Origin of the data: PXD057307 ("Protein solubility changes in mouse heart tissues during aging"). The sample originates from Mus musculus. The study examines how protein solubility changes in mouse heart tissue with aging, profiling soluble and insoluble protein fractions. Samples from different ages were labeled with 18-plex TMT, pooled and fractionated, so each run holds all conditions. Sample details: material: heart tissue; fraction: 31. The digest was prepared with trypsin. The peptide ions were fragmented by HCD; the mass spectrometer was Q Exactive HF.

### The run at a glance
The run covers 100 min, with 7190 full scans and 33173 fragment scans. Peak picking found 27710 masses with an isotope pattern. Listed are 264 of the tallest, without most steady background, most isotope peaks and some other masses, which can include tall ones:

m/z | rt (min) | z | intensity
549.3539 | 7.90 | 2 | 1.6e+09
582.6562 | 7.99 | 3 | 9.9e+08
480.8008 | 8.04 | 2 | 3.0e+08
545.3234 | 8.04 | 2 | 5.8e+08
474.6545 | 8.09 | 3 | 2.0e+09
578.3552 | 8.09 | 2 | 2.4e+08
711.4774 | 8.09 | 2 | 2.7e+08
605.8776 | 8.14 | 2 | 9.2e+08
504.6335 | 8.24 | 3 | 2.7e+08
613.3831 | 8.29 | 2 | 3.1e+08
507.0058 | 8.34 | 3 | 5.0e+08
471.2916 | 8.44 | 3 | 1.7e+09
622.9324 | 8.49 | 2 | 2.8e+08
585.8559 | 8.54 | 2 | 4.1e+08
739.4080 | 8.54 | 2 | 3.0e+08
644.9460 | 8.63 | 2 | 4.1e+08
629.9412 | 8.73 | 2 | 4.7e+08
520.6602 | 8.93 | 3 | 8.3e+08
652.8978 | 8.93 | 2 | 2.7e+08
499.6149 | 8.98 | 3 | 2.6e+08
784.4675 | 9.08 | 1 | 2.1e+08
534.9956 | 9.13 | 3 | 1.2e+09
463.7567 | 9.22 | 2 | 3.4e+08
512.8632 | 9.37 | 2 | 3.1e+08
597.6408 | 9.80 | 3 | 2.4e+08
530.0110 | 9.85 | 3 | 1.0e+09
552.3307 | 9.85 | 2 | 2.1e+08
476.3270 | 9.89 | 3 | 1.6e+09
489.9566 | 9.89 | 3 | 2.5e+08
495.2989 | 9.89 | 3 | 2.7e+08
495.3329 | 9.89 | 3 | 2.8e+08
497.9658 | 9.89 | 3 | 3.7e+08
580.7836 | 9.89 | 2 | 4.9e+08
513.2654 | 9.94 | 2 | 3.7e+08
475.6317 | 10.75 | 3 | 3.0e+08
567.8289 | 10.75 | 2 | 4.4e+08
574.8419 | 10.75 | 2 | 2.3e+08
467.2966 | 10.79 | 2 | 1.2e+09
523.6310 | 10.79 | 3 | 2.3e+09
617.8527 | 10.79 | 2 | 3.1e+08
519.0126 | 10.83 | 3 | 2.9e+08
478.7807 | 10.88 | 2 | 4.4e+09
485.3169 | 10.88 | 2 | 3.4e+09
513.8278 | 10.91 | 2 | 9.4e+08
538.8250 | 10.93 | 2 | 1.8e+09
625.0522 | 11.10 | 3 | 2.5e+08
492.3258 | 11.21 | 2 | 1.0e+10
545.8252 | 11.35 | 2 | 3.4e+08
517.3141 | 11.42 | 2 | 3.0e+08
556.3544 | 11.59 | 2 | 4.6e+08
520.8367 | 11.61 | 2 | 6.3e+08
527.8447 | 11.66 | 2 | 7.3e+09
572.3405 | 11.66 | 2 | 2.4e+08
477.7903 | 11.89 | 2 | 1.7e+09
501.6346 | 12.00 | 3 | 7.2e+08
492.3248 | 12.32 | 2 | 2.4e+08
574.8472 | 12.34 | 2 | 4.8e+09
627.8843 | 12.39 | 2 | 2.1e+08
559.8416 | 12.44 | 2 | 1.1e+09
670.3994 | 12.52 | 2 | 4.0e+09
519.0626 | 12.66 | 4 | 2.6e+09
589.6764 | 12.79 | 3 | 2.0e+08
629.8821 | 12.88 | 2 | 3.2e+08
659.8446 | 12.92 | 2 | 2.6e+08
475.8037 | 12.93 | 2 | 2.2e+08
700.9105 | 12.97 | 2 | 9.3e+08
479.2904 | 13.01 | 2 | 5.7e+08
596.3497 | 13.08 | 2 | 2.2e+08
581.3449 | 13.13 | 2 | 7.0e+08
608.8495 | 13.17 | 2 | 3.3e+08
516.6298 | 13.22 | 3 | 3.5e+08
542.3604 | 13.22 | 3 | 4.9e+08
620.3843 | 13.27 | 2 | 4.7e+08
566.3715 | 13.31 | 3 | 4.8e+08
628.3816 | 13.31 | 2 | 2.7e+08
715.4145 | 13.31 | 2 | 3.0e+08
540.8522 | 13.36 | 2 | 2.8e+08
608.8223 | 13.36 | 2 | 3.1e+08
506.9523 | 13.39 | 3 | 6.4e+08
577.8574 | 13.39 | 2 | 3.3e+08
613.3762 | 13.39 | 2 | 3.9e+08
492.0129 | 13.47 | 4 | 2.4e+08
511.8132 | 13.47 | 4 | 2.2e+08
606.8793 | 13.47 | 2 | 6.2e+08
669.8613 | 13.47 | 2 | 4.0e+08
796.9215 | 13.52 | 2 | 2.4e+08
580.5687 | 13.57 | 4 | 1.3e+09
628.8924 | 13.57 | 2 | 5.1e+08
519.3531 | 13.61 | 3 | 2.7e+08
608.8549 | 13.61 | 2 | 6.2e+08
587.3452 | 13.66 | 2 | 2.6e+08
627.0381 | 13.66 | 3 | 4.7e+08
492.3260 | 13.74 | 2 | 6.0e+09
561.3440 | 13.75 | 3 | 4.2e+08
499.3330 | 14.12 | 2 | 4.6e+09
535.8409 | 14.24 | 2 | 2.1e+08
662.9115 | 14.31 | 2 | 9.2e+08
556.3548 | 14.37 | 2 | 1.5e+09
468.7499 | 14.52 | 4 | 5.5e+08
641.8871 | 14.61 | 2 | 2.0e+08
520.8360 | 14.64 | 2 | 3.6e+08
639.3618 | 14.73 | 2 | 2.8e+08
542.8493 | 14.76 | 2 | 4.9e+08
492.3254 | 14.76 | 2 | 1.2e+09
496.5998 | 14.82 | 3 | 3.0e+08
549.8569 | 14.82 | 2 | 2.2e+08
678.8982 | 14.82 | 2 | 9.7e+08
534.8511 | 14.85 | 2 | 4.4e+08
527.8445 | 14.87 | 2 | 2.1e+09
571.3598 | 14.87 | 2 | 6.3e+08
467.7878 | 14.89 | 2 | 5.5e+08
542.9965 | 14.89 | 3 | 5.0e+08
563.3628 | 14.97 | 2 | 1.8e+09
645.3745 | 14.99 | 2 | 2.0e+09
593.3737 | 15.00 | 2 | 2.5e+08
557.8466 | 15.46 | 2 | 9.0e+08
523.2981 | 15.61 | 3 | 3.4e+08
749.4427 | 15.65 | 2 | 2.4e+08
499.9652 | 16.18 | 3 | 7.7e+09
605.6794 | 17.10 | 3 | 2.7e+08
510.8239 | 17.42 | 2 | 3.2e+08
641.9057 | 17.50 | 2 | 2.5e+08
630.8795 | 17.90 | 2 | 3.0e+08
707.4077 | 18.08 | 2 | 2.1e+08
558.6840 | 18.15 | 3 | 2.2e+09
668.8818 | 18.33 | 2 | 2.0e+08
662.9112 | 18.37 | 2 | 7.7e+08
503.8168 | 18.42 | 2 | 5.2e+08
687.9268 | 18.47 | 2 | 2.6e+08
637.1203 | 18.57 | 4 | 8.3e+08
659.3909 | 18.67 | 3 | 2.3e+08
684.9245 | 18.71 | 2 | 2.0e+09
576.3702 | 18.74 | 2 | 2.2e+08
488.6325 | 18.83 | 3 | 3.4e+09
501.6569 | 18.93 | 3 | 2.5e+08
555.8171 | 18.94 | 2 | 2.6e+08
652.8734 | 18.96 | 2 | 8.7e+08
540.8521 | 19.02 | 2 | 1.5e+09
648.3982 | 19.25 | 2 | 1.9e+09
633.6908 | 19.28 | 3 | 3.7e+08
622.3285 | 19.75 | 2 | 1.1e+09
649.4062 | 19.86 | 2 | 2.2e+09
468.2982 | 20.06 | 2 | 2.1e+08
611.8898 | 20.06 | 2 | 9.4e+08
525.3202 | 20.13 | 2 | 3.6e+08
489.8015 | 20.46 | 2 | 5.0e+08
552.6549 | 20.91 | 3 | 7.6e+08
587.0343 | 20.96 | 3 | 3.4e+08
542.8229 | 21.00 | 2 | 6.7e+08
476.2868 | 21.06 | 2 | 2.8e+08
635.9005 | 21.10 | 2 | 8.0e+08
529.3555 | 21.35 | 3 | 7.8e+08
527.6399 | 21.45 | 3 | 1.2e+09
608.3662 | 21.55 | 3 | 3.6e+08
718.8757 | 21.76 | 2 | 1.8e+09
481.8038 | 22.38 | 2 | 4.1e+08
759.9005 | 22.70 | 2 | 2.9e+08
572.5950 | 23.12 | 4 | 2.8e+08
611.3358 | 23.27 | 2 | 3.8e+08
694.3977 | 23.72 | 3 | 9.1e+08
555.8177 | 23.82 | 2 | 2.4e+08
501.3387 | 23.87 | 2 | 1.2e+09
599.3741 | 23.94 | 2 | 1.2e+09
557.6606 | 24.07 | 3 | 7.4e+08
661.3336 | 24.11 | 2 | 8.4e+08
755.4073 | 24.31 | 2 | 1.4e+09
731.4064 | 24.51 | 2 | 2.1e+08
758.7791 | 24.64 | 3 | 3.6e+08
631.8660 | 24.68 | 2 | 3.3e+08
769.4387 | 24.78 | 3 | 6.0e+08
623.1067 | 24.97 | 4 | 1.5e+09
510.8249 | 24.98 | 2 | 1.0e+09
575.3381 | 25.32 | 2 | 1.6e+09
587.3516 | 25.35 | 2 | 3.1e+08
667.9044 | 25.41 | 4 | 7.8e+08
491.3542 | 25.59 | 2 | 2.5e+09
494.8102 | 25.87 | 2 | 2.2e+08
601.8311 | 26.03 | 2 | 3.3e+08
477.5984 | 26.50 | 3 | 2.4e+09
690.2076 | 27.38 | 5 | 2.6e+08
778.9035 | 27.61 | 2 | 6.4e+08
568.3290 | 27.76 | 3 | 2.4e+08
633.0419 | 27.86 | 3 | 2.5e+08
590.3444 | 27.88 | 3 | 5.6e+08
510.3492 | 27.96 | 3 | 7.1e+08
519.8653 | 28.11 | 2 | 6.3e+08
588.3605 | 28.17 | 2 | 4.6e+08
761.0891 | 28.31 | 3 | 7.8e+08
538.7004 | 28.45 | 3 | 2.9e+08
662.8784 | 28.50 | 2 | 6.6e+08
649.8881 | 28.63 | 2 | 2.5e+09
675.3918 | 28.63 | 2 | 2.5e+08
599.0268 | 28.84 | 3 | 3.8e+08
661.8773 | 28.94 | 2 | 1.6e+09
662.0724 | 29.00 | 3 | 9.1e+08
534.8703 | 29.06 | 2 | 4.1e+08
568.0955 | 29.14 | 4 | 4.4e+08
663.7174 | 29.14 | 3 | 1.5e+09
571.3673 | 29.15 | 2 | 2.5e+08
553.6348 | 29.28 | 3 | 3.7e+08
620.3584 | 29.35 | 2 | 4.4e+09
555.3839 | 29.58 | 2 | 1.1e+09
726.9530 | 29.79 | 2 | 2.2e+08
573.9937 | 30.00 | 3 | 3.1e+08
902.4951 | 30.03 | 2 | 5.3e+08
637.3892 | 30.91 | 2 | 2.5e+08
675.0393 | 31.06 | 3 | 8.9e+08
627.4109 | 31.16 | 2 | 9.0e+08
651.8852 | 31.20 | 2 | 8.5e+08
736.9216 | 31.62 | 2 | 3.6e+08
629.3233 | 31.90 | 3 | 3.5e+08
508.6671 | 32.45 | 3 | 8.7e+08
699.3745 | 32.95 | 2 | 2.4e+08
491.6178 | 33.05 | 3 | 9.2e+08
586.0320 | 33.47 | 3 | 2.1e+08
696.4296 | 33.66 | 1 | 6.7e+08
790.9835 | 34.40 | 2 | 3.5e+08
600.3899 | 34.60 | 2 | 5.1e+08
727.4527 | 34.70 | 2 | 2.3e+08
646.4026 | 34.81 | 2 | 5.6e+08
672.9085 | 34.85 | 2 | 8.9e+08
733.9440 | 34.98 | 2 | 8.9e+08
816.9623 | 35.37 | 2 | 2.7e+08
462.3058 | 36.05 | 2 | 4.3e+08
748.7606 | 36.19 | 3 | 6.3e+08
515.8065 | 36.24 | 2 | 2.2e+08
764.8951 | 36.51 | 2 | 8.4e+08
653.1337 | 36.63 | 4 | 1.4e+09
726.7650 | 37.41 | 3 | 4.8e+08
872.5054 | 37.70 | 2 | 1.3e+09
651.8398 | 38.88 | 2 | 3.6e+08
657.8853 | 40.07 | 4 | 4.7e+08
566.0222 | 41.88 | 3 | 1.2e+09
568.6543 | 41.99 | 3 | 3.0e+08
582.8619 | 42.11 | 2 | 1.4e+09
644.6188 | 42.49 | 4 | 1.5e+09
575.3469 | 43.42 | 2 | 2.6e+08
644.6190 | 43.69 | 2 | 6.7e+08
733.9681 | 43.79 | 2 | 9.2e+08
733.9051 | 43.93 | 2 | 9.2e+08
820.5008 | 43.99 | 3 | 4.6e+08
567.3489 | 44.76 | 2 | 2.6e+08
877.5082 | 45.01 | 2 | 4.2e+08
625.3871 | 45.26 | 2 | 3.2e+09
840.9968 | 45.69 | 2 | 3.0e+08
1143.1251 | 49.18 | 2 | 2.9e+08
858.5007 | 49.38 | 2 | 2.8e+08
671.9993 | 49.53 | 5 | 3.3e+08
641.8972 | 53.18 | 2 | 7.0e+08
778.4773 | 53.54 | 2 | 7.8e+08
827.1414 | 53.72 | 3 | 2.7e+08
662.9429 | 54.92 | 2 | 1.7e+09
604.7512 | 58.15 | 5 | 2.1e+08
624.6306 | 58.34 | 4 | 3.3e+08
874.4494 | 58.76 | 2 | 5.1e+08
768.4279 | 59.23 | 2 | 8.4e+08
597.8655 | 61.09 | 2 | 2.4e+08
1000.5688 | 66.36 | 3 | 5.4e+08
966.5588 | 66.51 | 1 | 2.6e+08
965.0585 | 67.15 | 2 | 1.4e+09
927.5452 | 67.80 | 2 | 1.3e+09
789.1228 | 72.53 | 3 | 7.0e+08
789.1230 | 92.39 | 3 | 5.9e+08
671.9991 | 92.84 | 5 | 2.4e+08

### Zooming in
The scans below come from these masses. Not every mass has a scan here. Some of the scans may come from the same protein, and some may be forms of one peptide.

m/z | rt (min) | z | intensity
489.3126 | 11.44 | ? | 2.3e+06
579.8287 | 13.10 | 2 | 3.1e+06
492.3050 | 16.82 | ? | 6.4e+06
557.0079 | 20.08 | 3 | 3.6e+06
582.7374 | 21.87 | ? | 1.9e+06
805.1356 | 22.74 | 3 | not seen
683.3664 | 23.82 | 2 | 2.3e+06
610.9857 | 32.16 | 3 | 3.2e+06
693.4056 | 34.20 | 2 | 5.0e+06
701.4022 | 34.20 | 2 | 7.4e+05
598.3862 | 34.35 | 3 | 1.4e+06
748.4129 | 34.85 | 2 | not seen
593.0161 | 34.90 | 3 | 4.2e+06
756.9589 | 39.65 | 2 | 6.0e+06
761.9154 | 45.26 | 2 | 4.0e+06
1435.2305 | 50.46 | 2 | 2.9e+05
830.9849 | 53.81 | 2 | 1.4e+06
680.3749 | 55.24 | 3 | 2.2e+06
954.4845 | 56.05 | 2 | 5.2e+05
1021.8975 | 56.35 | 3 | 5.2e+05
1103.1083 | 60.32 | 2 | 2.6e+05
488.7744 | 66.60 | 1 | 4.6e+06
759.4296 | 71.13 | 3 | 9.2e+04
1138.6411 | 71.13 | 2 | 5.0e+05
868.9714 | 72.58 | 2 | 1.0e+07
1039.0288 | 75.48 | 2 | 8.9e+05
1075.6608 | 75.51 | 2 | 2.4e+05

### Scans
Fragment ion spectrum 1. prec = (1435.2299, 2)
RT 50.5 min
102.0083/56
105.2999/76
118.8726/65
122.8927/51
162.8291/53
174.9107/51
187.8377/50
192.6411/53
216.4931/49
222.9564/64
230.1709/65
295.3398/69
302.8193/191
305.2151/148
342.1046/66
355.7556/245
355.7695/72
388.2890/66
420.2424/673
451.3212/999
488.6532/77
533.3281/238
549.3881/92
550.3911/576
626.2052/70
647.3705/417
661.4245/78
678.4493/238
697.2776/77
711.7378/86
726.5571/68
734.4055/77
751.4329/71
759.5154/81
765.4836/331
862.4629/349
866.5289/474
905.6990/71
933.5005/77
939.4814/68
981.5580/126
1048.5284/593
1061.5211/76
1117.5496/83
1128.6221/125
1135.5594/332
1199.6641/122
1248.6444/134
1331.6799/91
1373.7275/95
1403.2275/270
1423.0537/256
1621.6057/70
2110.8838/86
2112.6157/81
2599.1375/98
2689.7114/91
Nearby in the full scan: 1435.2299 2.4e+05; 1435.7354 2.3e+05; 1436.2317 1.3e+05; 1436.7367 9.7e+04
Peaks accounted for: 305.2151 -> intact tag, 420.2424 -> b1, 451.3212 -> y1, 533.3281 -> b2, 550.3911 -> y2, 647.3705 -> b3, 661.4245 -> y3-NH3, 678.4493 -> y3, 734.4055 -> b4, 765.4836 -> y4, 862.4629 -> b5, 866.5289 -> y5, 933.5005 -> b6, 981.5580 -> y6, 1048.5284 -> b7, 1117.5496 -> b8-H2O, 1128.6221 -> y7, 1135.5594 -> b8, 1199.6641 -> y8, 1248.6444 -> b9, 1331.6799 -> b10-CH4SO, 1373.7275 -> y10, 1403.2275 -> prec-CH4SO²⁺
First choice: (+304.21)-DLNSQADSLM(+15.99)TSSAFDTSQVK(+304.21)
Confidence in the match: secure

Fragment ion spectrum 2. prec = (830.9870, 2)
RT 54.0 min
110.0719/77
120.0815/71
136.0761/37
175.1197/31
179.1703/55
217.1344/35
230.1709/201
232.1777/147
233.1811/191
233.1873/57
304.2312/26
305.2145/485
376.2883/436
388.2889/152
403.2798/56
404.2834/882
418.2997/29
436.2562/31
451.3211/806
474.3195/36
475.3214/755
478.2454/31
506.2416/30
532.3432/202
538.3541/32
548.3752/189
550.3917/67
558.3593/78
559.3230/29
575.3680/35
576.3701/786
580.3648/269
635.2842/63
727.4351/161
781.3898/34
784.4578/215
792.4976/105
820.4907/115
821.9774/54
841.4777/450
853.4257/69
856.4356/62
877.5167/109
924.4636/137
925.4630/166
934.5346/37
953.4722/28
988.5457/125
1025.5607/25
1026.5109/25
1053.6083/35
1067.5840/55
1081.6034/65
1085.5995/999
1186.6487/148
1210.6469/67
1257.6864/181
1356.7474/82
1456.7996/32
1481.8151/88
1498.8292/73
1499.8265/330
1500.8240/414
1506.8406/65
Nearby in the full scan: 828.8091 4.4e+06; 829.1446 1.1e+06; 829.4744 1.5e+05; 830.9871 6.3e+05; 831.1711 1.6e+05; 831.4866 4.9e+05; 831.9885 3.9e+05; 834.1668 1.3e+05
Peaks accounted for: 120.0815 -> imm(F), 305.2145 -> intact tag, 376.2883 -> a1, 404.2834 -> b1, 451.3211 -> y1, 475.3214 -> b2, 506.2416 -> int(PFGGF), 548.3752 -> a3, 558.3593 -> b3-H2O, 576.3701 -> b3, 580.3648 -> y2, 635.2842 -> int(PFGGFE), 727.4351 -> y3, 784.4578 -> y4, 792.4976 -> a5, 820.4907 -> b5, 821.9774 -> prec-H2O²⁺, 841.4777 -> y5, 877.5167 -> b6, 934.5346 -> b7, 988.5457 -> y6, 1053.6083 -> a8, 1067.5840 -> y7-H2O, 1081.6034 -> b8, 1085.5995 -> y7, 1186.6487 -> y8, 1210.6469 -> b9, 1257.6864 -> y9
First choice: (+304.21)-VATPFGGFEK(+304.21)
Confidence in the match: secure

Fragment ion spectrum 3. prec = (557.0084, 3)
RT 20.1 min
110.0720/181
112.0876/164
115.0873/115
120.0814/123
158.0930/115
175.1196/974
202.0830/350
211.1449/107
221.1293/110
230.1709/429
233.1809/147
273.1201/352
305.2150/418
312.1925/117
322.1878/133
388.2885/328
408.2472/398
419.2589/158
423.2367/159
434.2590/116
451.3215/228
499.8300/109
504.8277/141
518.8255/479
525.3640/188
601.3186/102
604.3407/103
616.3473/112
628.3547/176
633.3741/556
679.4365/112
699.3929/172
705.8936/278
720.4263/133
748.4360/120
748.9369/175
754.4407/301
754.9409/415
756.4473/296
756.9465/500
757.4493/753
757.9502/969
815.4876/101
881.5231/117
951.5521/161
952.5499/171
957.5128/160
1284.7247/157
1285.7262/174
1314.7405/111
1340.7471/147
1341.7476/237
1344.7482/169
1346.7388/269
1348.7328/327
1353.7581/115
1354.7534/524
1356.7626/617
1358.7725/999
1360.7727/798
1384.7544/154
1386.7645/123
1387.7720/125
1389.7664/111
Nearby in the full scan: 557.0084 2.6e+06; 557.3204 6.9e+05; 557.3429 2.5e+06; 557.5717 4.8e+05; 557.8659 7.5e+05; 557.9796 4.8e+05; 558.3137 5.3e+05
Peaks accounted for: 112.0876 -> imm(R-NH3), 120.0814 -> imm(F), 158.0930 -> y1-NH3, 175.1196 -> y1, 305.2150 -> intact tag, 322.1878 -> y2, 419.2589 -> b1, 423.2367 -> y3, 518.8255 -> b4²⁺, 604.3407 -> b3, 616.3473 -> y5-NH3, 633.3741 -> y5
First choice: (+304.21)-NQGK(+304.21)PLTFR
Confidence in the match: secure

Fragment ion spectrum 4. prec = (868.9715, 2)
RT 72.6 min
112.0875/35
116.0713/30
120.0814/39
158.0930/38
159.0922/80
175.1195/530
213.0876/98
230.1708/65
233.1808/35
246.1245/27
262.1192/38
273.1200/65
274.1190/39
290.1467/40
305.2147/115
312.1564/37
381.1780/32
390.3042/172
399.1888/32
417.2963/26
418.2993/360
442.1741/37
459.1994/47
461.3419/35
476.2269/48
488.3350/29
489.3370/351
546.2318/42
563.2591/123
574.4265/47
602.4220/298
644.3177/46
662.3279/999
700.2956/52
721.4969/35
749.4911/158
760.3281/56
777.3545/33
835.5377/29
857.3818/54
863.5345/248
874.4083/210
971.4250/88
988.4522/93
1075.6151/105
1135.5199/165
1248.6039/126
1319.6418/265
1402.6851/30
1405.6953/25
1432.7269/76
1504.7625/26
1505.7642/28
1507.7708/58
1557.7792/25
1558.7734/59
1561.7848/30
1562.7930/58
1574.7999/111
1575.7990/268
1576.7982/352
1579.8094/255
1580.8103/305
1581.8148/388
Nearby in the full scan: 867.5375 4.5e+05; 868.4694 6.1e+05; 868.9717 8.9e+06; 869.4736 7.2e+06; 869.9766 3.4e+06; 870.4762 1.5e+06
Peaks accounted for: 112.0875 -> imm(R-NH3), 120.0814 -> imm(F), 158.0930 -> y1-NH3, 159.0922 -> imm(W), 175.1195 -> y1, 213.0876 -> int(PD), 246.1245 -> int(SW-CO), 262.1192 -> int(FN), 273.1200 -> y2-NH3, 274.1190 -> int(SW), 290.1467 -> y2, 305.2147 -> intact tag, 312.1564 -> int(PDV), 390.3042 -> a1, 399.1888 -> int(PDVS), 418.2993 -> b1, 459.1994 -> y3-NH3, 461.3419 -> a2, 476.2269 -> y3, 489.3370 -> b2, 546.2318 -> y4-NH3, 563.2591 -> y4, 574.4265 -> a3, 602.4220 -> b3, 644.3177 -> y5-H2O, 662.3279 -> y5, 700.2956 -> int(PDVSWD), 721.4969 -> a4, 749.4911 -> b4, 760.3281 -> y6-NH3, 777.3545 -> y6, 835.5377 -> a5, 857.3818 -> y7-NH3, 863.5345 -> b5, 874.4083 -> y7, 971.4250 -> y8-NH3, 988.4522 -> y8, 1075.6151 -> b7, 1135.5199 -> y9, 1248.6039 -> y10, 1319.6418 -> y11
First choice: (+304.21)-LALFNPDVSWDR
Confidence in the match: secure

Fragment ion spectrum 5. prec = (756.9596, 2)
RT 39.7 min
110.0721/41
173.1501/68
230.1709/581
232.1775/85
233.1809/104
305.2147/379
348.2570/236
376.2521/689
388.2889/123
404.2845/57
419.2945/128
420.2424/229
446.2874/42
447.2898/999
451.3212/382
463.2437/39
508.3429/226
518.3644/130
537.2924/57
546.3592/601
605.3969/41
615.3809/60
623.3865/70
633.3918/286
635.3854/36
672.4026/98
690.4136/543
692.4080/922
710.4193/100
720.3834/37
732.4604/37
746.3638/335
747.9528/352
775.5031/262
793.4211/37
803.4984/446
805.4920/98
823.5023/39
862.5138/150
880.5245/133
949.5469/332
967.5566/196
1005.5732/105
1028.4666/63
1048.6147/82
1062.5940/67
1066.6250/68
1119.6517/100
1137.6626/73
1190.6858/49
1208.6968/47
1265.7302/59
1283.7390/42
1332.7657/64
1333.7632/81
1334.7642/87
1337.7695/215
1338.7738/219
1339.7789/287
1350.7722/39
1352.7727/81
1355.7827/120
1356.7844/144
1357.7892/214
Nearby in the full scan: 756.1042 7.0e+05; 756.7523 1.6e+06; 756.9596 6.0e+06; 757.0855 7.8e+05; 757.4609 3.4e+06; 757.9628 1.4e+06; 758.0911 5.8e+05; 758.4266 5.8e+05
Peaks accounted for: no assignments
First choice: none found

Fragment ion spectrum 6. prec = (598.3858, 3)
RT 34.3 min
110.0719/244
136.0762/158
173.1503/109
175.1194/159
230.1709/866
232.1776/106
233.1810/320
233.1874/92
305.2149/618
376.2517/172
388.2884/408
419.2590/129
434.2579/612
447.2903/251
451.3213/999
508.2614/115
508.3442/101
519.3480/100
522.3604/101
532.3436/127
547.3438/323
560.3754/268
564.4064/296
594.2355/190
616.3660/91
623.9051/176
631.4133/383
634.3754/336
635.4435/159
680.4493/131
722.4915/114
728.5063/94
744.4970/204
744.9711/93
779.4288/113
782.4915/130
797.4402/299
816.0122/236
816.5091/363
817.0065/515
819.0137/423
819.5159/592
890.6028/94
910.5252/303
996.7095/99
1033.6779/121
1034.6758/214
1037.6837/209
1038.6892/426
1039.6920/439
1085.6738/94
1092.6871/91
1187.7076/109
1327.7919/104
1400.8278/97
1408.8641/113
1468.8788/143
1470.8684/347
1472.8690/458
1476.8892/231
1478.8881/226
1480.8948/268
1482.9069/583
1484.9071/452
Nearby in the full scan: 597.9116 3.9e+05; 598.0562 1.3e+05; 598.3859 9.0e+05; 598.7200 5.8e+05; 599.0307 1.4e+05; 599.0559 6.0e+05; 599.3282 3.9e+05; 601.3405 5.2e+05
Peaks accounted for: 136.0762 -> imm(Y), 305.2149 -> intact tag, 434.2579 -> b1, 451.3213 -> y1, 519.3480 -> a2, 547.3438 -> b2, 616.3660 -> b3-H2O, 623.9051 -> y5²⁺, 634.3754 -> b3, 680.4493 -> y6²⁺, 779.4288 -> b4-H2O, 797.4402 -> b4, 910.5252 -> b5, 996.7095 -> y3
First choice: (+304.21)-EISYLK(+304.21)K(+304.21)
Confidence in the match: secure

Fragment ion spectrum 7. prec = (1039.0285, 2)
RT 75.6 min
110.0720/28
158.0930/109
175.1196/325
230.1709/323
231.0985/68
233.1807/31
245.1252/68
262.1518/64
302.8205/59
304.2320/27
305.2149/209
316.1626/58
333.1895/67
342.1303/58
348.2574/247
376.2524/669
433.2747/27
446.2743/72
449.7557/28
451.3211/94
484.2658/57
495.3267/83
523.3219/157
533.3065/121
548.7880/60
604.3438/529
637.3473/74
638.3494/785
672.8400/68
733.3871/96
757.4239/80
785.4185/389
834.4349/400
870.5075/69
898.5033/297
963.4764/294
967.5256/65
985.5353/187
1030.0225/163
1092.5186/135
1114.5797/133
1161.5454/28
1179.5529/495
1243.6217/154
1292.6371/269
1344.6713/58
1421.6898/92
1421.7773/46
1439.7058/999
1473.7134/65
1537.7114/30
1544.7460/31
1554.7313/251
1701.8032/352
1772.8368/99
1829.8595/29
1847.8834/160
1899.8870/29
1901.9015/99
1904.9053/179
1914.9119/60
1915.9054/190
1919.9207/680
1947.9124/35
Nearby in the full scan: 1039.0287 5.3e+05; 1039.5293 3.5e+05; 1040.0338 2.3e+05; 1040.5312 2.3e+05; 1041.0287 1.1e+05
Peaks accounted for: 158.0930 -> y1-NH3, 175.1196 -> y1, 231.0985 -> int(ET), 245.1252 -> y2-NH3, 262.1518 -> y2, 305.2149 -> intact tag, 316.1626 -> y3-NH3, 333.1895 -> y3, 348.2574 -> a1, 376.2524 -> b1, 446.2743 -> y4, 495.3267 -> a2, 523.3219 -> b2, 533.3065 -> y5, 604.3438 -> y6, 638.3494 -> b3, 733.3871 -> y7, 757.4239 -> a4, 785.4185 -> b4, 834.4349 -> y8, 870.5075 -> a5, 898.5033 -> b5, 963.4764 -> y9, 967.5256 -> b6-H2O, 985.5353 -> b6, 1030.0225 -> prec-H2O²⁺, 1092.5186 -> y10, 1114.5797 -> b7, 1161.5454 -> y11-H2O, 1179.5529 -> y11, 1243.6217 -> b8, 1292.6371 -> y12, 1344.6713 -> b9, 1421.6898 -> y13-H2O, 1439.7058 -> y13, 1473.7134 -> b10, 1537.7114 -> y14-NH3, 1544.7460 -> b11, 1554.7313 -> y14, 1701.8032 -> y15
First choice: (+304.21)-AFDFLSEETEASLASR
Confidence in the match: secure

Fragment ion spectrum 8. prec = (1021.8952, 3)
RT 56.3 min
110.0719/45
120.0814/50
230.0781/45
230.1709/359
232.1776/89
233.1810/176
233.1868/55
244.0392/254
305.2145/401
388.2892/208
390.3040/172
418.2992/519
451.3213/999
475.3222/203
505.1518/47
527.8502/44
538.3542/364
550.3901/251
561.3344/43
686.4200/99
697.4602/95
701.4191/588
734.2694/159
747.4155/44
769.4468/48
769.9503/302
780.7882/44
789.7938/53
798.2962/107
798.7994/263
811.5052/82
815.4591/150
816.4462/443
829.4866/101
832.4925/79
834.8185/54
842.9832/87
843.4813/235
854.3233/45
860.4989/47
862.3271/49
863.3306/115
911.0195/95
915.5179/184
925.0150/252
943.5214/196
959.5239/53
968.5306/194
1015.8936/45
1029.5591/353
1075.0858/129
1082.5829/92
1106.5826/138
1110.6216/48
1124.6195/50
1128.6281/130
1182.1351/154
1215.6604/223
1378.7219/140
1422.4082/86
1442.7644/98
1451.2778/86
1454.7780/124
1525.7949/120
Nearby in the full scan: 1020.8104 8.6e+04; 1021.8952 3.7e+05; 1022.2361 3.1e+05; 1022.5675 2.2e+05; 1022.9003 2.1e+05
Peaks accounted for: 120.0814 -> imm(F), 305.2145 -> intact tag, 390.3040 -> a1, 418.2992 -> b1, 451.3213 -> y1, 475.3222 -> b2, 538.3542 -> y2, 686.4200 -> b4, 701.4191 -> y3, 769.9503 -> b8²⁺, 815.4591 -> b5, 816.4462 -> y4, 843.4813 -> b9²⁺, 915.5179 -> y5, 925.0150 -> b10²⁺, 943.5214 -> b6, 959.5239 -> b11-H2O²⁺, 968.5306 -> b11²⁺, 1015.8936 -> prec-H2O³⁺, 1029.5591 -> y6, 1075.0858 -> b13²⁺, 1106.5826 -> b7, 1110.6216 -> y7-H2O, 1124.6195 -> b14²⁺, 1128.6281 -> y7, 1182.1351 -> b15²⁺, 1215.6604 -> y8, 1378.7219 -> y9, 1525.7949 -> y10
First choice: (+304.21)-LGPNEQYK(+304.21)FYSVNVDYSK(+304.21)
Confidence in the match: secure

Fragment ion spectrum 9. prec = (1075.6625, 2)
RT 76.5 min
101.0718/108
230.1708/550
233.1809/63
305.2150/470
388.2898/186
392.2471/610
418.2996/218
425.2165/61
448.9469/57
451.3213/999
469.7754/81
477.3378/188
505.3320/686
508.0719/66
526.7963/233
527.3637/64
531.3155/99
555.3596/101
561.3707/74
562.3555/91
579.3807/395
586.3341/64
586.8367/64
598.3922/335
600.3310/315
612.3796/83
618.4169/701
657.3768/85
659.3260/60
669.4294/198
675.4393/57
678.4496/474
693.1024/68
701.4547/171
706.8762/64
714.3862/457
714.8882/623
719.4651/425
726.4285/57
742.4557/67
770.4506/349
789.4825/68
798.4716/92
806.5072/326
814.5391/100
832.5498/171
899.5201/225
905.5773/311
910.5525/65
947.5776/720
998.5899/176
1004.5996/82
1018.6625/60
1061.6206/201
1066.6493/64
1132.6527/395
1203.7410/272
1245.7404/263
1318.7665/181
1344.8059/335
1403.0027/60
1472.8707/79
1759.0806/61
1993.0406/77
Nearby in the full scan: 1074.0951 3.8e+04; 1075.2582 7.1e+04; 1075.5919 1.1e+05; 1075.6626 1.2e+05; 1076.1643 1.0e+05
Peaks accounted for: 101.0718 -> imm(Q), 305.2150 -> intact tag, 392.2471 -> b1, 451.3213 -> y1, 477.3378 -> a2, 505.3320 -> b2, 561.3707 -> y2-H2O, 562.3555 -> y2-NH3, 579.3807 -> y2, 618.4169 -> b3, 678.4496 -> y3, 701.4547 -> b4-H2O, 719.4651 -> b4, 789.4825 -> y4-NH3, 806.5072 -> y4, 814.5391 -> b5-H2O, 832.5498 -> b5, 905.5773 -> y5, 947.5776 -> b6, 1004.5996 -> b7, 1018.6625 -> y6, 1061.6206 -> b8, 1066.6493 -> prec-H2O²⁺, 1132.6527 -> b9, 1203.7410 -> y9, 1245.7404 -> b10, 1318.7665 -> y10, 1344.8059 -> b11, 1472.8707 -> b12, 1759.0806 -> y14
First choice: (+304.21)-SIITLDGGALVQVQK(+304.21)
Confidence in the match: secure

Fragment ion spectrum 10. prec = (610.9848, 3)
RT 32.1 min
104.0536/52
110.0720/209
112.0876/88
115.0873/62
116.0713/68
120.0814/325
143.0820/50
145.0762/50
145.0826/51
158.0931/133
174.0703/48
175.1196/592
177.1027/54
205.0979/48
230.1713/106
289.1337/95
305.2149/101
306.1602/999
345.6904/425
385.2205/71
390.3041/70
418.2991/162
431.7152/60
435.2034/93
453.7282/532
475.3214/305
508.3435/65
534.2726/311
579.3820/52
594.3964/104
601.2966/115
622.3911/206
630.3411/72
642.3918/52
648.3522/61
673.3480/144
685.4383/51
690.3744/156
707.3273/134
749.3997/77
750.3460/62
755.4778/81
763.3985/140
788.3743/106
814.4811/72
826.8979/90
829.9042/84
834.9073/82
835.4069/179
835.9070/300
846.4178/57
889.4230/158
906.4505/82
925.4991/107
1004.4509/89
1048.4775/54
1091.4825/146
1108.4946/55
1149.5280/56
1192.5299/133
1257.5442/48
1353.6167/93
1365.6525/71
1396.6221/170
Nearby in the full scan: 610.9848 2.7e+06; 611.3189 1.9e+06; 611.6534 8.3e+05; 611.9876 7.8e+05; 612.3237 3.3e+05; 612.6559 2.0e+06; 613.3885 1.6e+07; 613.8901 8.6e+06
Peaks accounted for: 104.0536 -> imm(M), 112.0876 -> imm(R-NH3), 120.0814 -> imm(F), 158.0931 -> y1-NH3, 175.1196 -> y1, 177.1027 -> int(GF-CO), 205.0979 -> int(GF), 289.1337 -> y2-NH3, 305.2149 -> intact tag, 306.1602 -> y2, 345.6904 -> y5²⁺, 385.2205 -> int(RVE), 390.3041 -> a1, 418.2991 -> b1, 435.2034 -> y3, 453.7282 -> y7²⁺, 475.3214 -> b2, 534.2726 -> y4, 594.3964 -> a3, 622.3911 -> b3, 673.3480 -> y5-NH3, 690.3744 -> y5, 707.3273 -> y12²⁺, 763.3985 -> b11²⁺, 788.3743 -> y6-NH3, 889.4230 -> y7-NH3, 906.4505 -> y7, 925.4991 -> b6, 1004.4509 -> y8-NH3, 1091.4825 -> y9-NH3, 1192.5299 -> y10-NH3, 1396.6221 -> y12-NH3
First choice: (+304.21)-LGFTSDTDRVEMR
Confidence in the match: secure

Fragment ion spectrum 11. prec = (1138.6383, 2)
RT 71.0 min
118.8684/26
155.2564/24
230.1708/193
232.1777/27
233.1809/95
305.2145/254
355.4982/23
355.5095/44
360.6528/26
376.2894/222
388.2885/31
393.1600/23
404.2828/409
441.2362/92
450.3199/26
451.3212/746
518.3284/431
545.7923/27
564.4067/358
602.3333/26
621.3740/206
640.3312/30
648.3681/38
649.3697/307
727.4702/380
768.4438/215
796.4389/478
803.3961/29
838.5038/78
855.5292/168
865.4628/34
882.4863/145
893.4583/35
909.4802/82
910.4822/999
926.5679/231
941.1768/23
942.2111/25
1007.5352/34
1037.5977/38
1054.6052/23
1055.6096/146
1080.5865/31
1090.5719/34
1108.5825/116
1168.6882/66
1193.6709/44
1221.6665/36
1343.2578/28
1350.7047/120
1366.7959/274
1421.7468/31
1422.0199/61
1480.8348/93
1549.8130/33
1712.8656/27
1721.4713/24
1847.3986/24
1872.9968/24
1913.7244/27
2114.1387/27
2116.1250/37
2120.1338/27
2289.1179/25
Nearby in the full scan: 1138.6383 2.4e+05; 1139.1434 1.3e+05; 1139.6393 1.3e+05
Peaks accounted for: 305.2145 -> intact tag, 376.2894 -> a1, 393.1600 -> int(NMF), 404.2828 -> b1, 441.2362 -> int(PTLE), 451.3212 -> y1, 518.3284 -> b2, 564.4067 -> y2, 621.3740 -> a3, 640.3312 -> int(PTLEAQ), 649.3697 -> b3, 727.4702 -> y3, 768.4438 -> a4, 796.4389 -> b4, 838.5038 -> y4-NH3, 855.5292 -> y4, 882.4863 -> a5, 893.4583 -> b5-NH3, 910.4822 -> b5, 926.5679 -> y5, 1007.5352 -> b6, 1037.5977 -> y6-H2O, 1055.6096 -> y6, 1080.5865 -> a7, 1090.5719 -> b7-H2O, 1108.5825 -> b7, 1168.6882 -> y7, 1193.6709 -> a8, 1221.6665 -> b8, 1350.7047 -> b9, 1366.7959 -> y9, 1421.7468 -> b10, 1480.8348 -> y10, 1549.8130 -> b11, 1712.8656 -> b12, 1872.9968 -> y13
First choice: (+304.21)-VNMFNPTLEAQYIK(+304.21)
Confidence in the match: secure

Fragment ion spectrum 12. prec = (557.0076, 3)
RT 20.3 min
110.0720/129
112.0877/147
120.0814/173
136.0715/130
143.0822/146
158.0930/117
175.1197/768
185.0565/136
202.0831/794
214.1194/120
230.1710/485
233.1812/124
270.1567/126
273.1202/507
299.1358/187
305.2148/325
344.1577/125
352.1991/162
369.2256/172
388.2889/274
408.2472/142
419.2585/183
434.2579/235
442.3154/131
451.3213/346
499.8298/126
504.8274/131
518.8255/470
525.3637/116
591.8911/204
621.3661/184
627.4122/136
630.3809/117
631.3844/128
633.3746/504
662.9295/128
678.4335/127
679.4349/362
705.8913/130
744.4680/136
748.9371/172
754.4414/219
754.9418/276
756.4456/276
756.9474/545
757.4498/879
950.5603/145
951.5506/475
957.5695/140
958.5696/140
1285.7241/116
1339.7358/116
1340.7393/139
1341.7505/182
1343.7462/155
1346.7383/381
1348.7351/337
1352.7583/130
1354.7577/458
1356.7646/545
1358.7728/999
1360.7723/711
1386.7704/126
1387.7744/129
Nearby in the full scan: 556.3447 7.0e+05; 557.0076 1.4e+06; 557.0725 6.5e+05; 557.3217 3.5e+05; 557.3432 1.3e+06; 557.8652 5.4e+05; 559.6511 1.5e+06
The same precursor as scan 3 and at about the same time. The peaks in common include scan 3's b1, b4²⁺, y1 and y5.
Peaks accounted for: 112.0877 -> imm(R-NH3), 120.0814 -> imm(F), 158.0930 -> y1-NH3, 175.1197 -> y1, 305.2148 -> intact tag, 419.2585 -> b1, 518.8255 -> b4²⁺, 633.3746 -> y5
First choice: (+304.21)-NQGK(+304.21)PLTFR
Confidence in the match: probable

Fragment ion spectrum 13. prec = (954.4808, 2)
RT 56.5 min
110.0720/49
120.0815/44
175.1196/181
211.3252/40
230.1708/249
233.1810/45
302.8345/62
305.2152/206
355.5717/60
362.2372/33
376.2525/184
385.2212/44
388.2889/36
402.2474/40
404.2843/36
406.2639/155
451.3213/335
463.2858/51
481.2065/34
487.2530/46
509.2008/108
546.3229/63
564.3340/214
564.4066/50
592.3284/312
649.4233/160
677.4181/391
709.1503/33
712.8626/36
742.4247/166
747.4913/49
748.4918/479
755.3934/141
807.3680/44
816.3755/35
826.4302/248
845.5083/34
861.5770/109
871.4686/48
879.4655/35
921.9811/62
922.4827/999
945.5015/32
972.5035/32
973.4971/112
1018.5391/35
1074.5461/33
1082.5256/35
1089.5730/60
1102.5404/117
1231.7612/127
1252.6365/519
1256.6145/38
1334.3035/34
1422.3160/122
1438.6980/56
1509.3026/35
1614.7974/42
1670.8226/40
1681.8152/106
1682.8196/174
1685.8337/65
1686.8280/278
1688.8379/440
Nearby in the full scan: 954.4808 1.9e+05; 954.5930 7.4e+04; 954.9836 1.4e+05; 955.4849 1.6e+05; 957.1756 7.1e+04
Peaks accounted for: 120.0815 -> imm(F), 175.1196 -> y1, 305.2152 -> intact tag, 385.2212 -> y3-NH3, 402.2474 -> y3, 406.2639 -> b1, 564.3340 -> a3, 592.3284 -> b3, 742.4247 -> y7-CH4SO, 755.3934 -> b4, 826.4302 -> b5, 871.4686 -> y8-CH4SO, 922.4827 -> prec-CH4SO²⁺, 945.5015 -> a6, 973.4971 -> b6, 1018.5391 -> y9-CH4SO, 1074.5461 -> a7, 1082.5256 -> y9, 1089.5730 -> y10-CH4SO, 1102.5404 -> b7, 1252.6365 -> y11-CH4SO, 1256.6145 -> b9-CH4SO, 1438.6980 -> y13-CH4SO
First choice: (+304.21)-TADYAFEM(+15.99)AVSNIR
Confidence in the match: secure
Likely also present: (+304.21)-ASTLPATTLPSLK(+304.21) [z=2] - 451.3213 -> y1, 463.2858 -> b2, 564.4066 -> y2, 677.4181 -> b4, 748.4918 -> y4, 845.5083 -> b6, 861.5770 -> y5, 1231.7612 -> y9

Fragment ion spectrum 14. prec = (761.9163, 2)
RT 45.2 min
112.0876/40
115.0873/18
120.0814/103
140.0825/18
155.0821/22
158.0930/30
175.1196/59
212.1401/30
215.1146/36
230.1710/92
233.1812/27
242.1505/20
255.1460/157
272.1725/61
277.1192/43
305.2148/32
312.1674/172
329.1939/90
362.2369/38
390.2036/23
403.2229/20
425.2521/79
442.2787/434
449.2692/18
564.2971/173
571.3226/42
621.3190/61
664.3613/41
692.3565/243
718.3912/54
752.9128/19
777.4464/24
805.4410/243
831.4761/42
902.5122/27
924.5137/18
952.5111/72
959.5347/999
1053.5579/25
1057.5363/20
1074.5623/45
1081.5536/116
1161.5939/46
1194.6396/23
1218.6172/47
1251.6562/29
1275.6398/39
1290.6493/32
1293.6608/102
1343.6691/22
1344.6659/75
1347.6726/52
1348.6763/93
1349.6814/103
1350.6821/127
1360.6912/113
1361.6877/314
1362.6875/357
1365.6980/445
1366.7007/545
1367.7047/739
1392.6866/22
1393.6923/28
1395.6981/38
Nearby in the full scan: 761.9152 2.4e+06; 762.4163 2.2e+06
Peaks accounted for: 112.0876 -> imm(R-NH3), 120.0814 -> imm(F), 155.0821 -> int(GP), 158.0930 -> y1-NH3, 175.1196 -> y1, 242.1505 -> int(GAI), 255.1460 -> y2-NH3, 272.1725 -> y2, 277.1192 -> int(FE), 305.2148 -> intact tag, 312.1674 -> y3-NH3, 329.1939 -> y3, 362.2369 -> b1, 390.2036 -> int(IFE), 425.2521 -> y4-NH3, 442.2787 -> y4, 449.2692 -> b2, 564.2971 -> b3, 571.3226 -> y5, 621.3190 -> b4, 664.3613 -> a5, 692.3565 -> b5, 718.3912 -> y6, 752.9128 -> prec-H2O²⁺, 777.4464 -> a6, 805.4410 -> b6, 831.4761 -> y7, 902.5122 -> y8, 924.5137 -> a7, 952.5111 -> b7, 959.5347 -> y9, 1053.5579 -> a8, 1057.5363 -> y10-NH3, 1074.5623 -> y10, 1081.5536 -> b8, 1161.5939 -> y11, 1194.6396 -> b9, 1251.6562 -> b10
First choice: (+304.21)-GSDGAIFELGPR
Confidence in the match: secure

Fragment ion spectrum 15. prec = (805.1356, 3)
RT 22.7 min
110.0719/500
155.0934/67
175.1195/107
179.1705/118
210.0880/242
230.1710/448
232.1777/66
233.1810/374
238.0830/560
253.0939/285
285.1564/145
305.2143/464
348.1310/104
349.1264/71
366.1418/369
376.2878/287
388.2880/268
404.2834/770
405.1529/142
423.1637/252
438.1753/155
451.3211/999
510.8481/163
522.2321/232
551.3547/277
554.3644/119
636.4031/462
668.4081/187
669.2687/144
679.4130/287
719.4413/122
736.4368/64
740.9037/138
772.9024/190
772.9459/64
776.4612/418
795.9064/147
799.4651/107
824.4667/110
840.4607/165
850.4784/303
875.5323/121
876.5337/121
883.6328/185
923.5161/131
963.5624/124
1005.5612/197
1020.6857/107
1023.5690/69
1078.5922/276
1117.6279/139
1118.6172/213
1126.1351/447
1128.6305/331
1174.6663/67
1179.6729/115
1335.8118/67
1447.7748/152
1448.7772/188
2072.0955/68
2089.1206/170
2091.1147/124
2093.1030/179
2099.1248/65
Peaks accounted for: 110.0719 -> imm(H), 285.1564 -> int(GNL), 305.2143 -> intact tag, 376.2878 -> a1, 404.2834 -> b1, 451.3211 -> y1, 510.8481 -> y3²⁺, 551.3547 -> b2, 554.3644 -> y4²⁺, 668.4081 -> y6²⁺, 679.4130 -> b3, 736.4368 -> b4, 799.4651 -> prec-NH3³⁺, 850.4784 -> b5, 883.6328 -> y2, 923.5161 -> y11-NH3²⁺, 963.5624 -> b6, 1005.5612 -> y12²⁺, 1020.6857 -> y3, 1078.5922 -> b7, 1335.8118 -> y6
First choice: (+304.21)-VFQGNLDNNSHK(+304.21)K(+304.21)
Confidence in the match: secure

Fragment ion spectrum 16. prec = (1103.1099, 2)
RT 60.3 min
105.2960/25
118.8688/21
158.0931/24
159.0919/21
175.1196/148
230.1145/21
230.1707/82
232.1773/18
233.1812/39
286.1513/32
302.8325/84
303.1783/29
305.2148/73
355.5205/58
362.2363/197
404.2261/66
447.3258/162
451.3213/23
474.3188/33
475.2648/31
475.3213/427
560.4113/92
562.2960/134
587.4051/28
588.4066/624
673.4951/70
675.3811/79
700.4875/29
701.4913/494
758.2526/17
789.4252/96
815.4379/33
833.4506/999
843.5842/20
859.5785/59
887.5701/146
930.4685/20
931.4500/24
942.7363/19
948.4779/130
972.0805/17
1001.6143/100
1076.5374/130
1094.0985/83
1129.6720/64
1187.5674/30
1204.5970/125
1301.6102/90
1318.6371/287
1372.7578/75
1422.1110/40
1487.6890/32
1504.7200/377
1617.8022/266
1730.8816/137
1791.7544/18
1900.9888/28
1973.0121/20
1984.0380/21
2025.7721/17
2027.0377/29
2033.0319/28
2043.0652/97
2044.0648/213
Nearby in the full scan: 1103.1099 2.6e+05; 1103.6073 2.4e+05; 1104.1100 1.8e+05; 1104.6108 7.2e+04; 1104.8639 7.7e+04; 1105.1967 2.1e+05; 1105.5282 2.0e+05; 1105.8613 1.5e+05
Peaks accounted for: 158.0931 -> y1-NH3, 159.0919 -> imm(W), 175.1196 -> y1, 230.1145 -> int(TQ), 286.1513 -> y2-NH3, 303.1783 -> y2, 305.2148 -> intact tag, 362.2363 -> b1, 404.2261 -> y3, 447.3258 -> a2, 475.2648 -> y4, 475.3213 -> b2, 560.4113 -> a3, 562.2960 -> y5, 588.4066 -> b3, 673.4951 -> a4, 675.3811 -> y6, 701.4913 -> b4, 815.4379 -> y8-H2O, 833.4506 -> y8, 859.5785 -> a5, 887.5701 -> b5, 930.4685 -> y9-H2O, 931.4500 -> y9-NH3, 948.4779 -> y9, 1001.6143 -> b6, 1076.5374 -> y10, 1094.0985 -> prec-H2O²⁺, 1129.6720 -> b7, 1187.5674 -> y11-NH3, 1204.5970 -> y11, 1301.6102 -> y12-NH3, 1318.6371 -> y12, 1372.7578 -> b9, 1487.6890 -> y13-NH3, 1504.7200 -> y13, 1617.8022 -> y14, 1730.8816 -> y15
First choice: (+304.21)-GLLLWNQQDGTLSATQR
Confidence in the match: secure

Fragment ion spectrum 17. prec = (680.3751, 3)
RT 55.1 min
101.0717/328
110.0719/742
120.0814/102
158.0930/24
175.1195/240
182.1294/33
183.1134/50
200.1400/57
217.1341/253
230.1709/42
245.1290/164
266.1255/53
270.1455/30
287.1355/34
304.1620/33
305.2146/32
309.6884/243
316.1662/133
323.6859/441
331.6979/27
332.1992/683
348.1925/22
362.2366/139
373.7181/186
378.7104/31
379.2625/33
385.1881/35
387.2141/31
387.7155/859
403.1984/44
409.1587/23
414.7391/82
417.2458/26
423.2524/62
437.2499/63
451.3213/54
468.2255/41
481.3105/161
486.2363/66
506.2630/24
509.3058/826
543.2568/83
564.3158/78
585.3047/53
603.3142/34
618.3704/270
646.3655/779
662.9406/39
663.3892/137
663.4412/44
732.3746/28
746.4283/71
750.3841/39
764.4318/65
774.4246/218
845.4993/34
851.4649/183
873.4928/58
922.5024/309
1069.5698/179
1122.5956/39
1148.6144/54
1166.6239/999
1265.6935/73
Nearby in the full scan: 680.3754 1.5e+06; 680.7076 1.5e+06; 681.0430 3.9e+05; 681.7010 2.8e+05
Peaks accounted for: 101.0717 -> imm(Q), 110.0719 -> imm(H), 120.0814 -> imm(F), 158.0930 -> y1-NH3, 175.1195 -> y1, 217.1341 -> int(PF-CO), 245.1290 -> int(PF), 266.1255 -> int(HQ), 287.1355 -> y2-NH3, 304.1620 -> y2, 305.2146 -> intact tag, 316.1662 -> int(PFA), 323.6859 -> b3²⁺, 332.1992 -> y5²⁺, 348.1925 -> int(TVF), 362.2366 -> b1, 373.7181 -> y6-H2O²⁺, 378.7104 -> b4-H2O²⁺, 387.7155 -> b4²⁺, 403.1984 -> int(PFAS), 417.2458 -> y3, 437.2499 -> b5²⁺, 481.3105 -> a2, 509.3058 -> b2, 564.3158 -> y4, 603.3142 -> int(PFASTV), 618.3704 -> a3, 646.3655 -> b3, 663.3892 -> y5, 746.4283 -> y6-H2O, 764.4318 -> y6, 774.4246 -> b4, 845.4993 -> a5, 851.4649 -> y7, 873.4928 -> b5, 922.5024 -> y8, 1069.5698 -> y9, 1148.6144 -> y10-H2O, 1166.6239 -> y10, 1265.6935 -> y11
First choice: (+304.21)-GFHQVPFASTVFIER
Confidence in the match: secure

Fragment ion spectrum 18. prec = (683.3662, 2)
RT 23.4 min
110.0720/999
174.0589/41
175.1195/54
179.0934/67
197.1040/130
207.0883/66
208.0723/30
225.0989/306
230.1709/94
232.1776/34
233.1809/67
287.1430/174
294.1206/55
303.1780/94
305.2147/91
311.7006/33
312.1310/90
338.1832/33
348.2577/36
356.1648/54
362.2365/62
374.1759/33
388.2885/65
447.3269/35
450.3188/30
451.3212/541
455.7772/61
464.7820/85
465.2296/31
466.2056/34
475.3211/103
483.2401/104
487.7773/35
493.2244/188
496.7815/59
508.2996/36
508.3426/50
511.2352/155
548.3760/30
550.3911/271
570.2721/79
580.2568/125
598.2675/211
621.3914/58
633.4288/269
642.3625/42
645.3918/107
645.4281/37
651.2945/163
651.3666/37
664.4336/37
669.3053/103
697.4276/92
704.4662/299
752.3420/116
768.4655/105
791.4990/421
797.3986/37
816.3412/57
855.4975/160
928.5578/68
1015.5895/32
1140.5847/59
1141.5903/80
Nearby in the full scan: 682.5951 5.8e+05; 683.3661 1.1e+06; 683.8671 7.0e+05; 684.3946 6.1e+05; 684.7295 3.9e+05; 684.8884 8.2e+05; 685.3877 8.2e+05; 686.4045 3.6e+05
Peaks accounted for: 110.0720 -> imm(H), 174.0589 -> b1, 197.1040 -> int(SH-CO), 207.0883 -> int(SH-H2O), 225.0989 -> int(SH), 287.1430 -> b2, 294.1206 -> int(SHS-H2O), 305.2147 -> intact tag, 312.1310 -> int(SHS), 338.1832 -> int(LSH), 356.1648 -> b3-H2O, 374.1759 -> b3, 451.3212 -> y1, 464.7820 -> y6-CH4SO²⁺, 483.2401 -> a4, 487.7773 -> y6-H2O²⁺, 493.2244 -> b4-H2O, 496.7815 -> y6²⁺, 511.2352 -> b4, 550.3911 -> y2, 570.2721 -> a5, 580.2568 -> b5-H2O, 598.2675 -> b5, 633.4288 -> y3-CH4SO, 651.2945 -> b6-H2O, 651.3666 -> prec-CH4SO²⁺, 669.3053 -> b6, 697.4276 -> y3, 704.4662 -> y4-CH4SO, 752.3420 -> b7-CH4SO, 768.4655 -> y4, 791.4990 -> y5-CH4SO, 816.3412 -> b7, 855.4975 -> y5, 928.5578 -> y6-CH4SO, 1015.5895 -> y7-CH4SO
First choice: (+42.01)-MLSHSAM(+15.99)VK(+304.21)
Confidence in the match: secure

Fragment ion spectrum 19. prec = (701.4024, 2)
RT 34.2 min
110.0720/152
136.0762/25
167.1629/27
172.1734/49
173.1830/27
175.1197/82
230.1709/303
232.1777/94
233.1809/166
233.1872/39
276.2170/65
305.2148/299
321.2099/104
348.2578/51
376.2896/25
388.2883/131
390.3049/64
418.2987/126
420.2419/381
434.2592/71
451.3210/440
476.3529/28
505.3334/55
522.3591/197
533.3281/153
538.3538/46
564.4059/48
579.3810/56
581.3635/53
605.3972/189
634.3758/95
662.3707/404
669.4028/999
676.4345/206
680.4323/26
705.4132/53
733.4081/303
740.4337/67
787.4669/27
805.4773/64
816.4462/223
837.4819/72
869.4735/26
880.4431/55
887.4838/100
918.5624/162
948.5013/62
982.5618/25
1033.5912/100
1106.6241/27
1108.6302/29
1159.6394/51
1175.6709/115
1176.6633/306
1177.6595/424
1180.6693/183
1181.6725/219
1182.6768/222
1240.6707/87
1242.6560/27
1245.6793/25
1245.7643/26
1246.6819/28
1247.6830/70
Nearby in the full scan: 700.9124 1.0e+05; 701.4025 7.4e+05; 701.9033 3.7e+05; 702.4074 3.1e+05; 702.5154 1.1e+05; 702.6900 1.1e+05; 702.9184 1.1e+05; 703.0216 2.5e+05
Peaks accounted for: 305.2148 -> intact tag, 420.2419 -> b1, 451.3210 -> y1, 505.3334 -> a2, 522.3591 -> y2, 533.3281 -> b2, 605.3972 -> y3-CH4SO, 634.3758 -> a3, 662.3707 -> b3, 669.4028 -> prec-CH4SO²⁺, 676.4345 -> y4-CH4SO, 705.4132 -> a4, 733.4081 -> b4, 740.4337 -> y4, 805.4773 -> y5-CH4SO, 816.4462 -> b5-CH4SO, 869.4735 -> y5, 880.4431 -> b5, 887.4838 -> b6-CH4SO, 918.5624 -> y6-CH4SO, 982.5618 -> y6
First choice: (+304.21)-DLEAM(+15.99)AK(+304.21)
Confidence in the match: secure

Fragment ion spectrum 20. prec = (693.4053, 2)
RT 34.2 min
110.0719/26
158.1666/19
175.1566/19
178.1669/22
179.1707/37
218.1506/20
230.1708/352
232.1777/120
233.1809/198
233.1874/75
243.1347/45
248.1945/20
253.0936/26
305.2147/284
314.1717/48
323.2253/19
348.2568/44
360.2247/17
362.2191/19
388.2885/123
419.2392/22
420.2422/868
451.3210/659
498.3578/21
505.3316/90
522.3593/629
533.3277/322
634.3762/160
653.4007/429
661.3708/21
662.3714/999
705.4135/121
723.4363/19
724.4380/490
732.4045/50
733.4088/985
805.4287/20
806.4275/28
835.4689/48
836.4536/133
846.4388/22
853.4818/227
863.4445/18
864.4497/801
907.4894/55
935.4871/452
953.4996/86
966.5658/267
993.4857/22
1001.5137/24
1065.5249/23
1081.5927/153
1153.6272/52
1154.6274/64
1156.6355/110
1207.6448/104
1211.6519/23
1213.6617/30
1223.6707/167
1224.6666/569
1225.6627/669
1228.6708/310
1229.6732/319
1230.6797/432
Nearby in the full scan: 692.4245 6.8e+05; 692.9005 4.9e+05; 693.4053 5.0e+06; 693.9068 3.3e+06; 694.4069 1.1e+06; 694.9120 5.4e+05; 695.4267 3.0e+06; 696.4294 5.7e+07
Relative to scan 19, this peptide measures about 15.99 Da lighter. Recurring here: scan 19's b1, b2, b3, b4, y1 and y2. Moved by the same mass: that scan's b5 to 864.4497, y4 to 724.4380, y5 to 853.4818, y6 to 966.5658.
Peaks accounted for: 243.1347 -> int(LE), 305.2147 -> intact tag, 314.1717 -> int(LEA), 420.2422 -> b1, 451.3210 -> y1, 505.3316 -> a2, 522.3593 -> y2, 533.3277 -> b2, 634.3762 -> a3, 653.4007 -> y3, 662.3714 -> b3, 705.4135 -> a4, 724.4380 -> y4, 733.4088 -> b4, 835.4689 -> y5-H2O, 836.4536 -> y5-NH3, 846.4388 -> b5-H2O, 853.4818 -> y5, 864.4497 -> b5, 907.4894 -> a6, 935.4871 -> b6, 966.5658 -> y6
First choice: (+304.21)-DLEAMAK(+304.21)
Confidence in the match: secure

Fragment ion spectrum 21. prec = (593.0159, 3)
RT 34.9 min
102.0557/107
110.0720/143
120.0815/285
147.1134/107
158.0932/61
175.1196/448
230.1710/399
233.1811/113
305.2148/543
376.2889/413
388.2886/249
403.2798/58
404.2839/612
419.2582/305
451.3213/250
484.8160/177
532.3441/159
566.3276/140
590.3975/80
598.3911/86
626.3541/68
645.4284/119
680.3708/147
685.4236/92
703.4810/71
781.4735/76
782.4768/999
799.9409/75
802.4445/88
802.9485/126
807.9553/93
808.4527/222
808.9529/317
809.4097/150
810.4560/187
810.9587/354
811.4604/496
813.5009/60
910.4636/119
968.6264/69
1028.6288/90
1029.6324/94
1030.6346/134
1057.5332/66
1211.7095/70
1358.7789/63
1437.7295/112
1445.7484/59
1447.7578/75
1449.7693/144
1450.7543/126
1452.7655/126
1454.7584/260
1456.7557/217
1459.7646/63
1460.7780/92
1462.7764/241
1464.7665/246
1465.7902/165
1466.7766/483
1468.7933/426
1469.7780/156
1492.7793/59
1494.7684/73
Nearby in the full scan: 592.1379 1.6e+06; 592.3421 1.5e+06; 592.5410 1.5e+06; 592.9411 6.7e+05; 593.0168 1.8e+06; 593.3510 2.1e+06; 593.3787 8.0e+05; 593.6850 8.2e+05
Peaks accounted for: 102.0557 -> imm(E), 120.0815 -> imm(F), 158.0932 -> y1-NH3, 175.1196 -> y1, 305.2148 -> intact tag, 419.2582 -> b1, 484.8160 -> y5²⁺, 566.3276 -> b2, 590.3975 -> y2-NH3, 680.3708 -> b3, 703.4810 -> y3-NH3, 809.4097 -> b4, 910.4636 -> b5, 968.6264 -> y5, 1057.5332 -> b6, 1211.7095 -> y7, 1358.7789 -> y8
First choice: (+304.21)-NFNETFLK(+304.21)R
Confidence in the match: secure

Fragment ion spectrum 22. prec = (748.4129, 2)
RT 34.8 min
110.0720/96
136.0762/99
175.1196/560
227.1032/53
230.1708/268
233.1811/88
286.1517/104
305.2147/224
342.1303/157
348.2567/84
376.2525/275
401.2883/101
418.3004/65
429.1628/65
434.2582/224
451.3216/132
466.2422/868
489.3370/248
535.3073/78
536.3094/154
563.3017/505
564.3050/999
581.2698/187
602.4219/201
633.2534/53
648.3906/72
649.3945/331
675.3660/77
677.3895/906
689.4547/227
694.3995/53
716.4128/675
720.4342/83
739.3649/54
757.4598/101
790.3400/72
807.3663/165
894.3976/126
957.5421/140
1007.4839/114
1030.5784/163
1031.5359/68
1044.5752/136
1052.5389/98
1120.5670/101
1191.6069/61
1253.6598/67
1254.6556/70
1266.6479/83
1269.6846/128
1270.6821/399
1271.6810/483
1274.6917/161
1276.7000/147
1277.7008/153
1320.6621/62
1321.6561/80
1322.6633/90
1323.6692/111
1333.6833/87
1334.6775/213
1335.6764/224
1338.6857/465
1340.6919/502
Peaks accounted for: 136.0762 -> imm(Y), 175.1196 -> y1, 286.1517 -> y2-NH3, 305.2147 -> intact tag, 342.1303 -> int(PED), 348.2567 -> a1, 376.2525 -> b1, 429.1628 -> int(SPED), 466.2422 -> y3, 489.3370 -> b2, 581.2698 -> y4, 602.4219 -> b3, 633.2534 -> int(PEDYQ), 689.4547 -> b4, 790.3400 -> y6-NH3, 807.3663 -> y6, 894.3976 -> y7, 1007.4839 -> y8, 1030.5784 -> b7, 1120.5670 -> y9
First choice: (+304.21)-ALLSPEDYQR
Confidence in the match: secure
Likely also present: (+304.21)-M(+15.99)SAEINEIIR [z=2] - 401.2883 -> y3, 739.3649 -> b4, 757.4598 -> y6, 957.5421 -> y8, 1044.5752 -> y9

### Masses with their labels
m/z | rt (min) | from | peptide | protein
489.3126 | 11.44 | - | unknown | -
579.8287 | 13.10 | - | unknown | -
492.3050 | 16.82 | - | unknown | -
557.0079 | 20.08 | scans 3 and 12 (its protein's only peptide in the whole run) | (+304.21)-NQGK(+304.21)PLTFR | Mmaa (rests on one peptide)
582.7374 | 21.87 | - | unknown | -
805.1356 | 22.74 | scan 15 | (+304.21)-VFQGNLDNNSHK(+304.21)K(+304.21) | Mfge8
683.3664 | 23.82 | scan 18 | (+42.01)-MLSHSAM(+15.99)VK(+304.21) | Myoz2
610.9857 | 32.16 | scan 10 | (+304.21)-LGFTSDTDRVEMR | Ank1
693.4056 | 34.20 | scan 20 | (+304.21)-DLEAMAK(+304.21) | Surf1
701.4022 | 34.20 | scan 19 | (+304.21)-DLEAM(+15.99)AK(+304.21) | Surf1
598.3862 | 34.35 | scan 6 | (+304.21)-EISYLK(+304.21)K(+304.21) | Parp1
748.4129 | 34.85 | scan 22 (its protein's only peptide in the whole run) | (+304.21)-ALLSPEDYQR | Rbck1 (rests on one peptide)
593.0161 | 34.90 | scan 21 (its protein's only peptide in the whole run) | (+304.21)-NFNETFLK(+304.21)R | Naa15 (rests on one peptide)
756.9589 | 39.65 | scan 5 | unknown | -
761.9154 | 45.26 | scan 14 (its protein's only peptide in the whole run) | (+304.21)-GSDGAIFELGPR | Ppox (rests on one peptide)
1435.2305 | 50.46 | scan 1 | (+304.21)-DLNSQADSLM(+15.99)TSSAFDTSQVK(+304.21) | Sptan1
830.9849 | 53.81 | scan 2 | (+304.21)-VATPFGGFEK(+304.21) | Myoz2
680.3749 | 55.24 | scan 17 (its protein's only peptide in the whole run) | (+304.21)-GFHQVPFASTVFIER | Qars1 (rests on one peptide)
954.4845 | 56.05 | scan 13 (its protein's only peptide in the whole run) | (+304.21)-TADYAFEM(+15.99)AVSNIR | Adhfe1 (rests on one peptide)
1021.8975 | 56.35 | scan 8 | (+304.21)-LGPNEQYK(+304.21)FYSVNVDYSK(+304.21) | Ndufa4
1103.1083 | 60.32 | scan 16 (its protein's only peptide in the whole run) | (+304.21)-GLLLWNQQDGTLSATQR | Emc10 (rests on one peptide)
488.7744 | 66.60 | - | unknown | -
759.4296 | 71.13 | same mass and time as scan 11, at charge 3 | (+304.21)-VNMFNPTLEAQYIK(+304.21) | Mfge8
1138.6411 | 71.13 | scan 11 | (+304.21)-VNMFNPTLEAQYIK(+304.21) | Mfge8
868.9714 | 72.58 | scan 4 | (+304.21)-LALFNPDVSWDR | Ndufa4
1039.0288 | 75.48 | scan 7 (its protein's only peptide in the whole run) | (+304.21)-AFDFLSEETEASLASR | Spag9 (rests on one peptide)
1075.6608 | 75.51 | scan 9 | (+304.21)-SIITLDGGALVQVQK(+304.21) | Fabp4

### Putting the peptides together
- Scans 2 and 18: 2 peptides of Myozenin-2 (Myoz2, Q9JJW5). These scans cover residues 1-9 and 188-197 of its 264 residues.
- Scans 4 and 8: 2 peptides of Cytochrome c oxidase subunit NDUFA4 (Ndufa4, Q62425). These scans cover residues 36-47 and 57-74 of its 82 residues.
- Scans 11 and 15: 2 peptides of Lactadherin (Mfge8, P21956). These scans cover residues 271-284 and 419-431 of its 463 residues.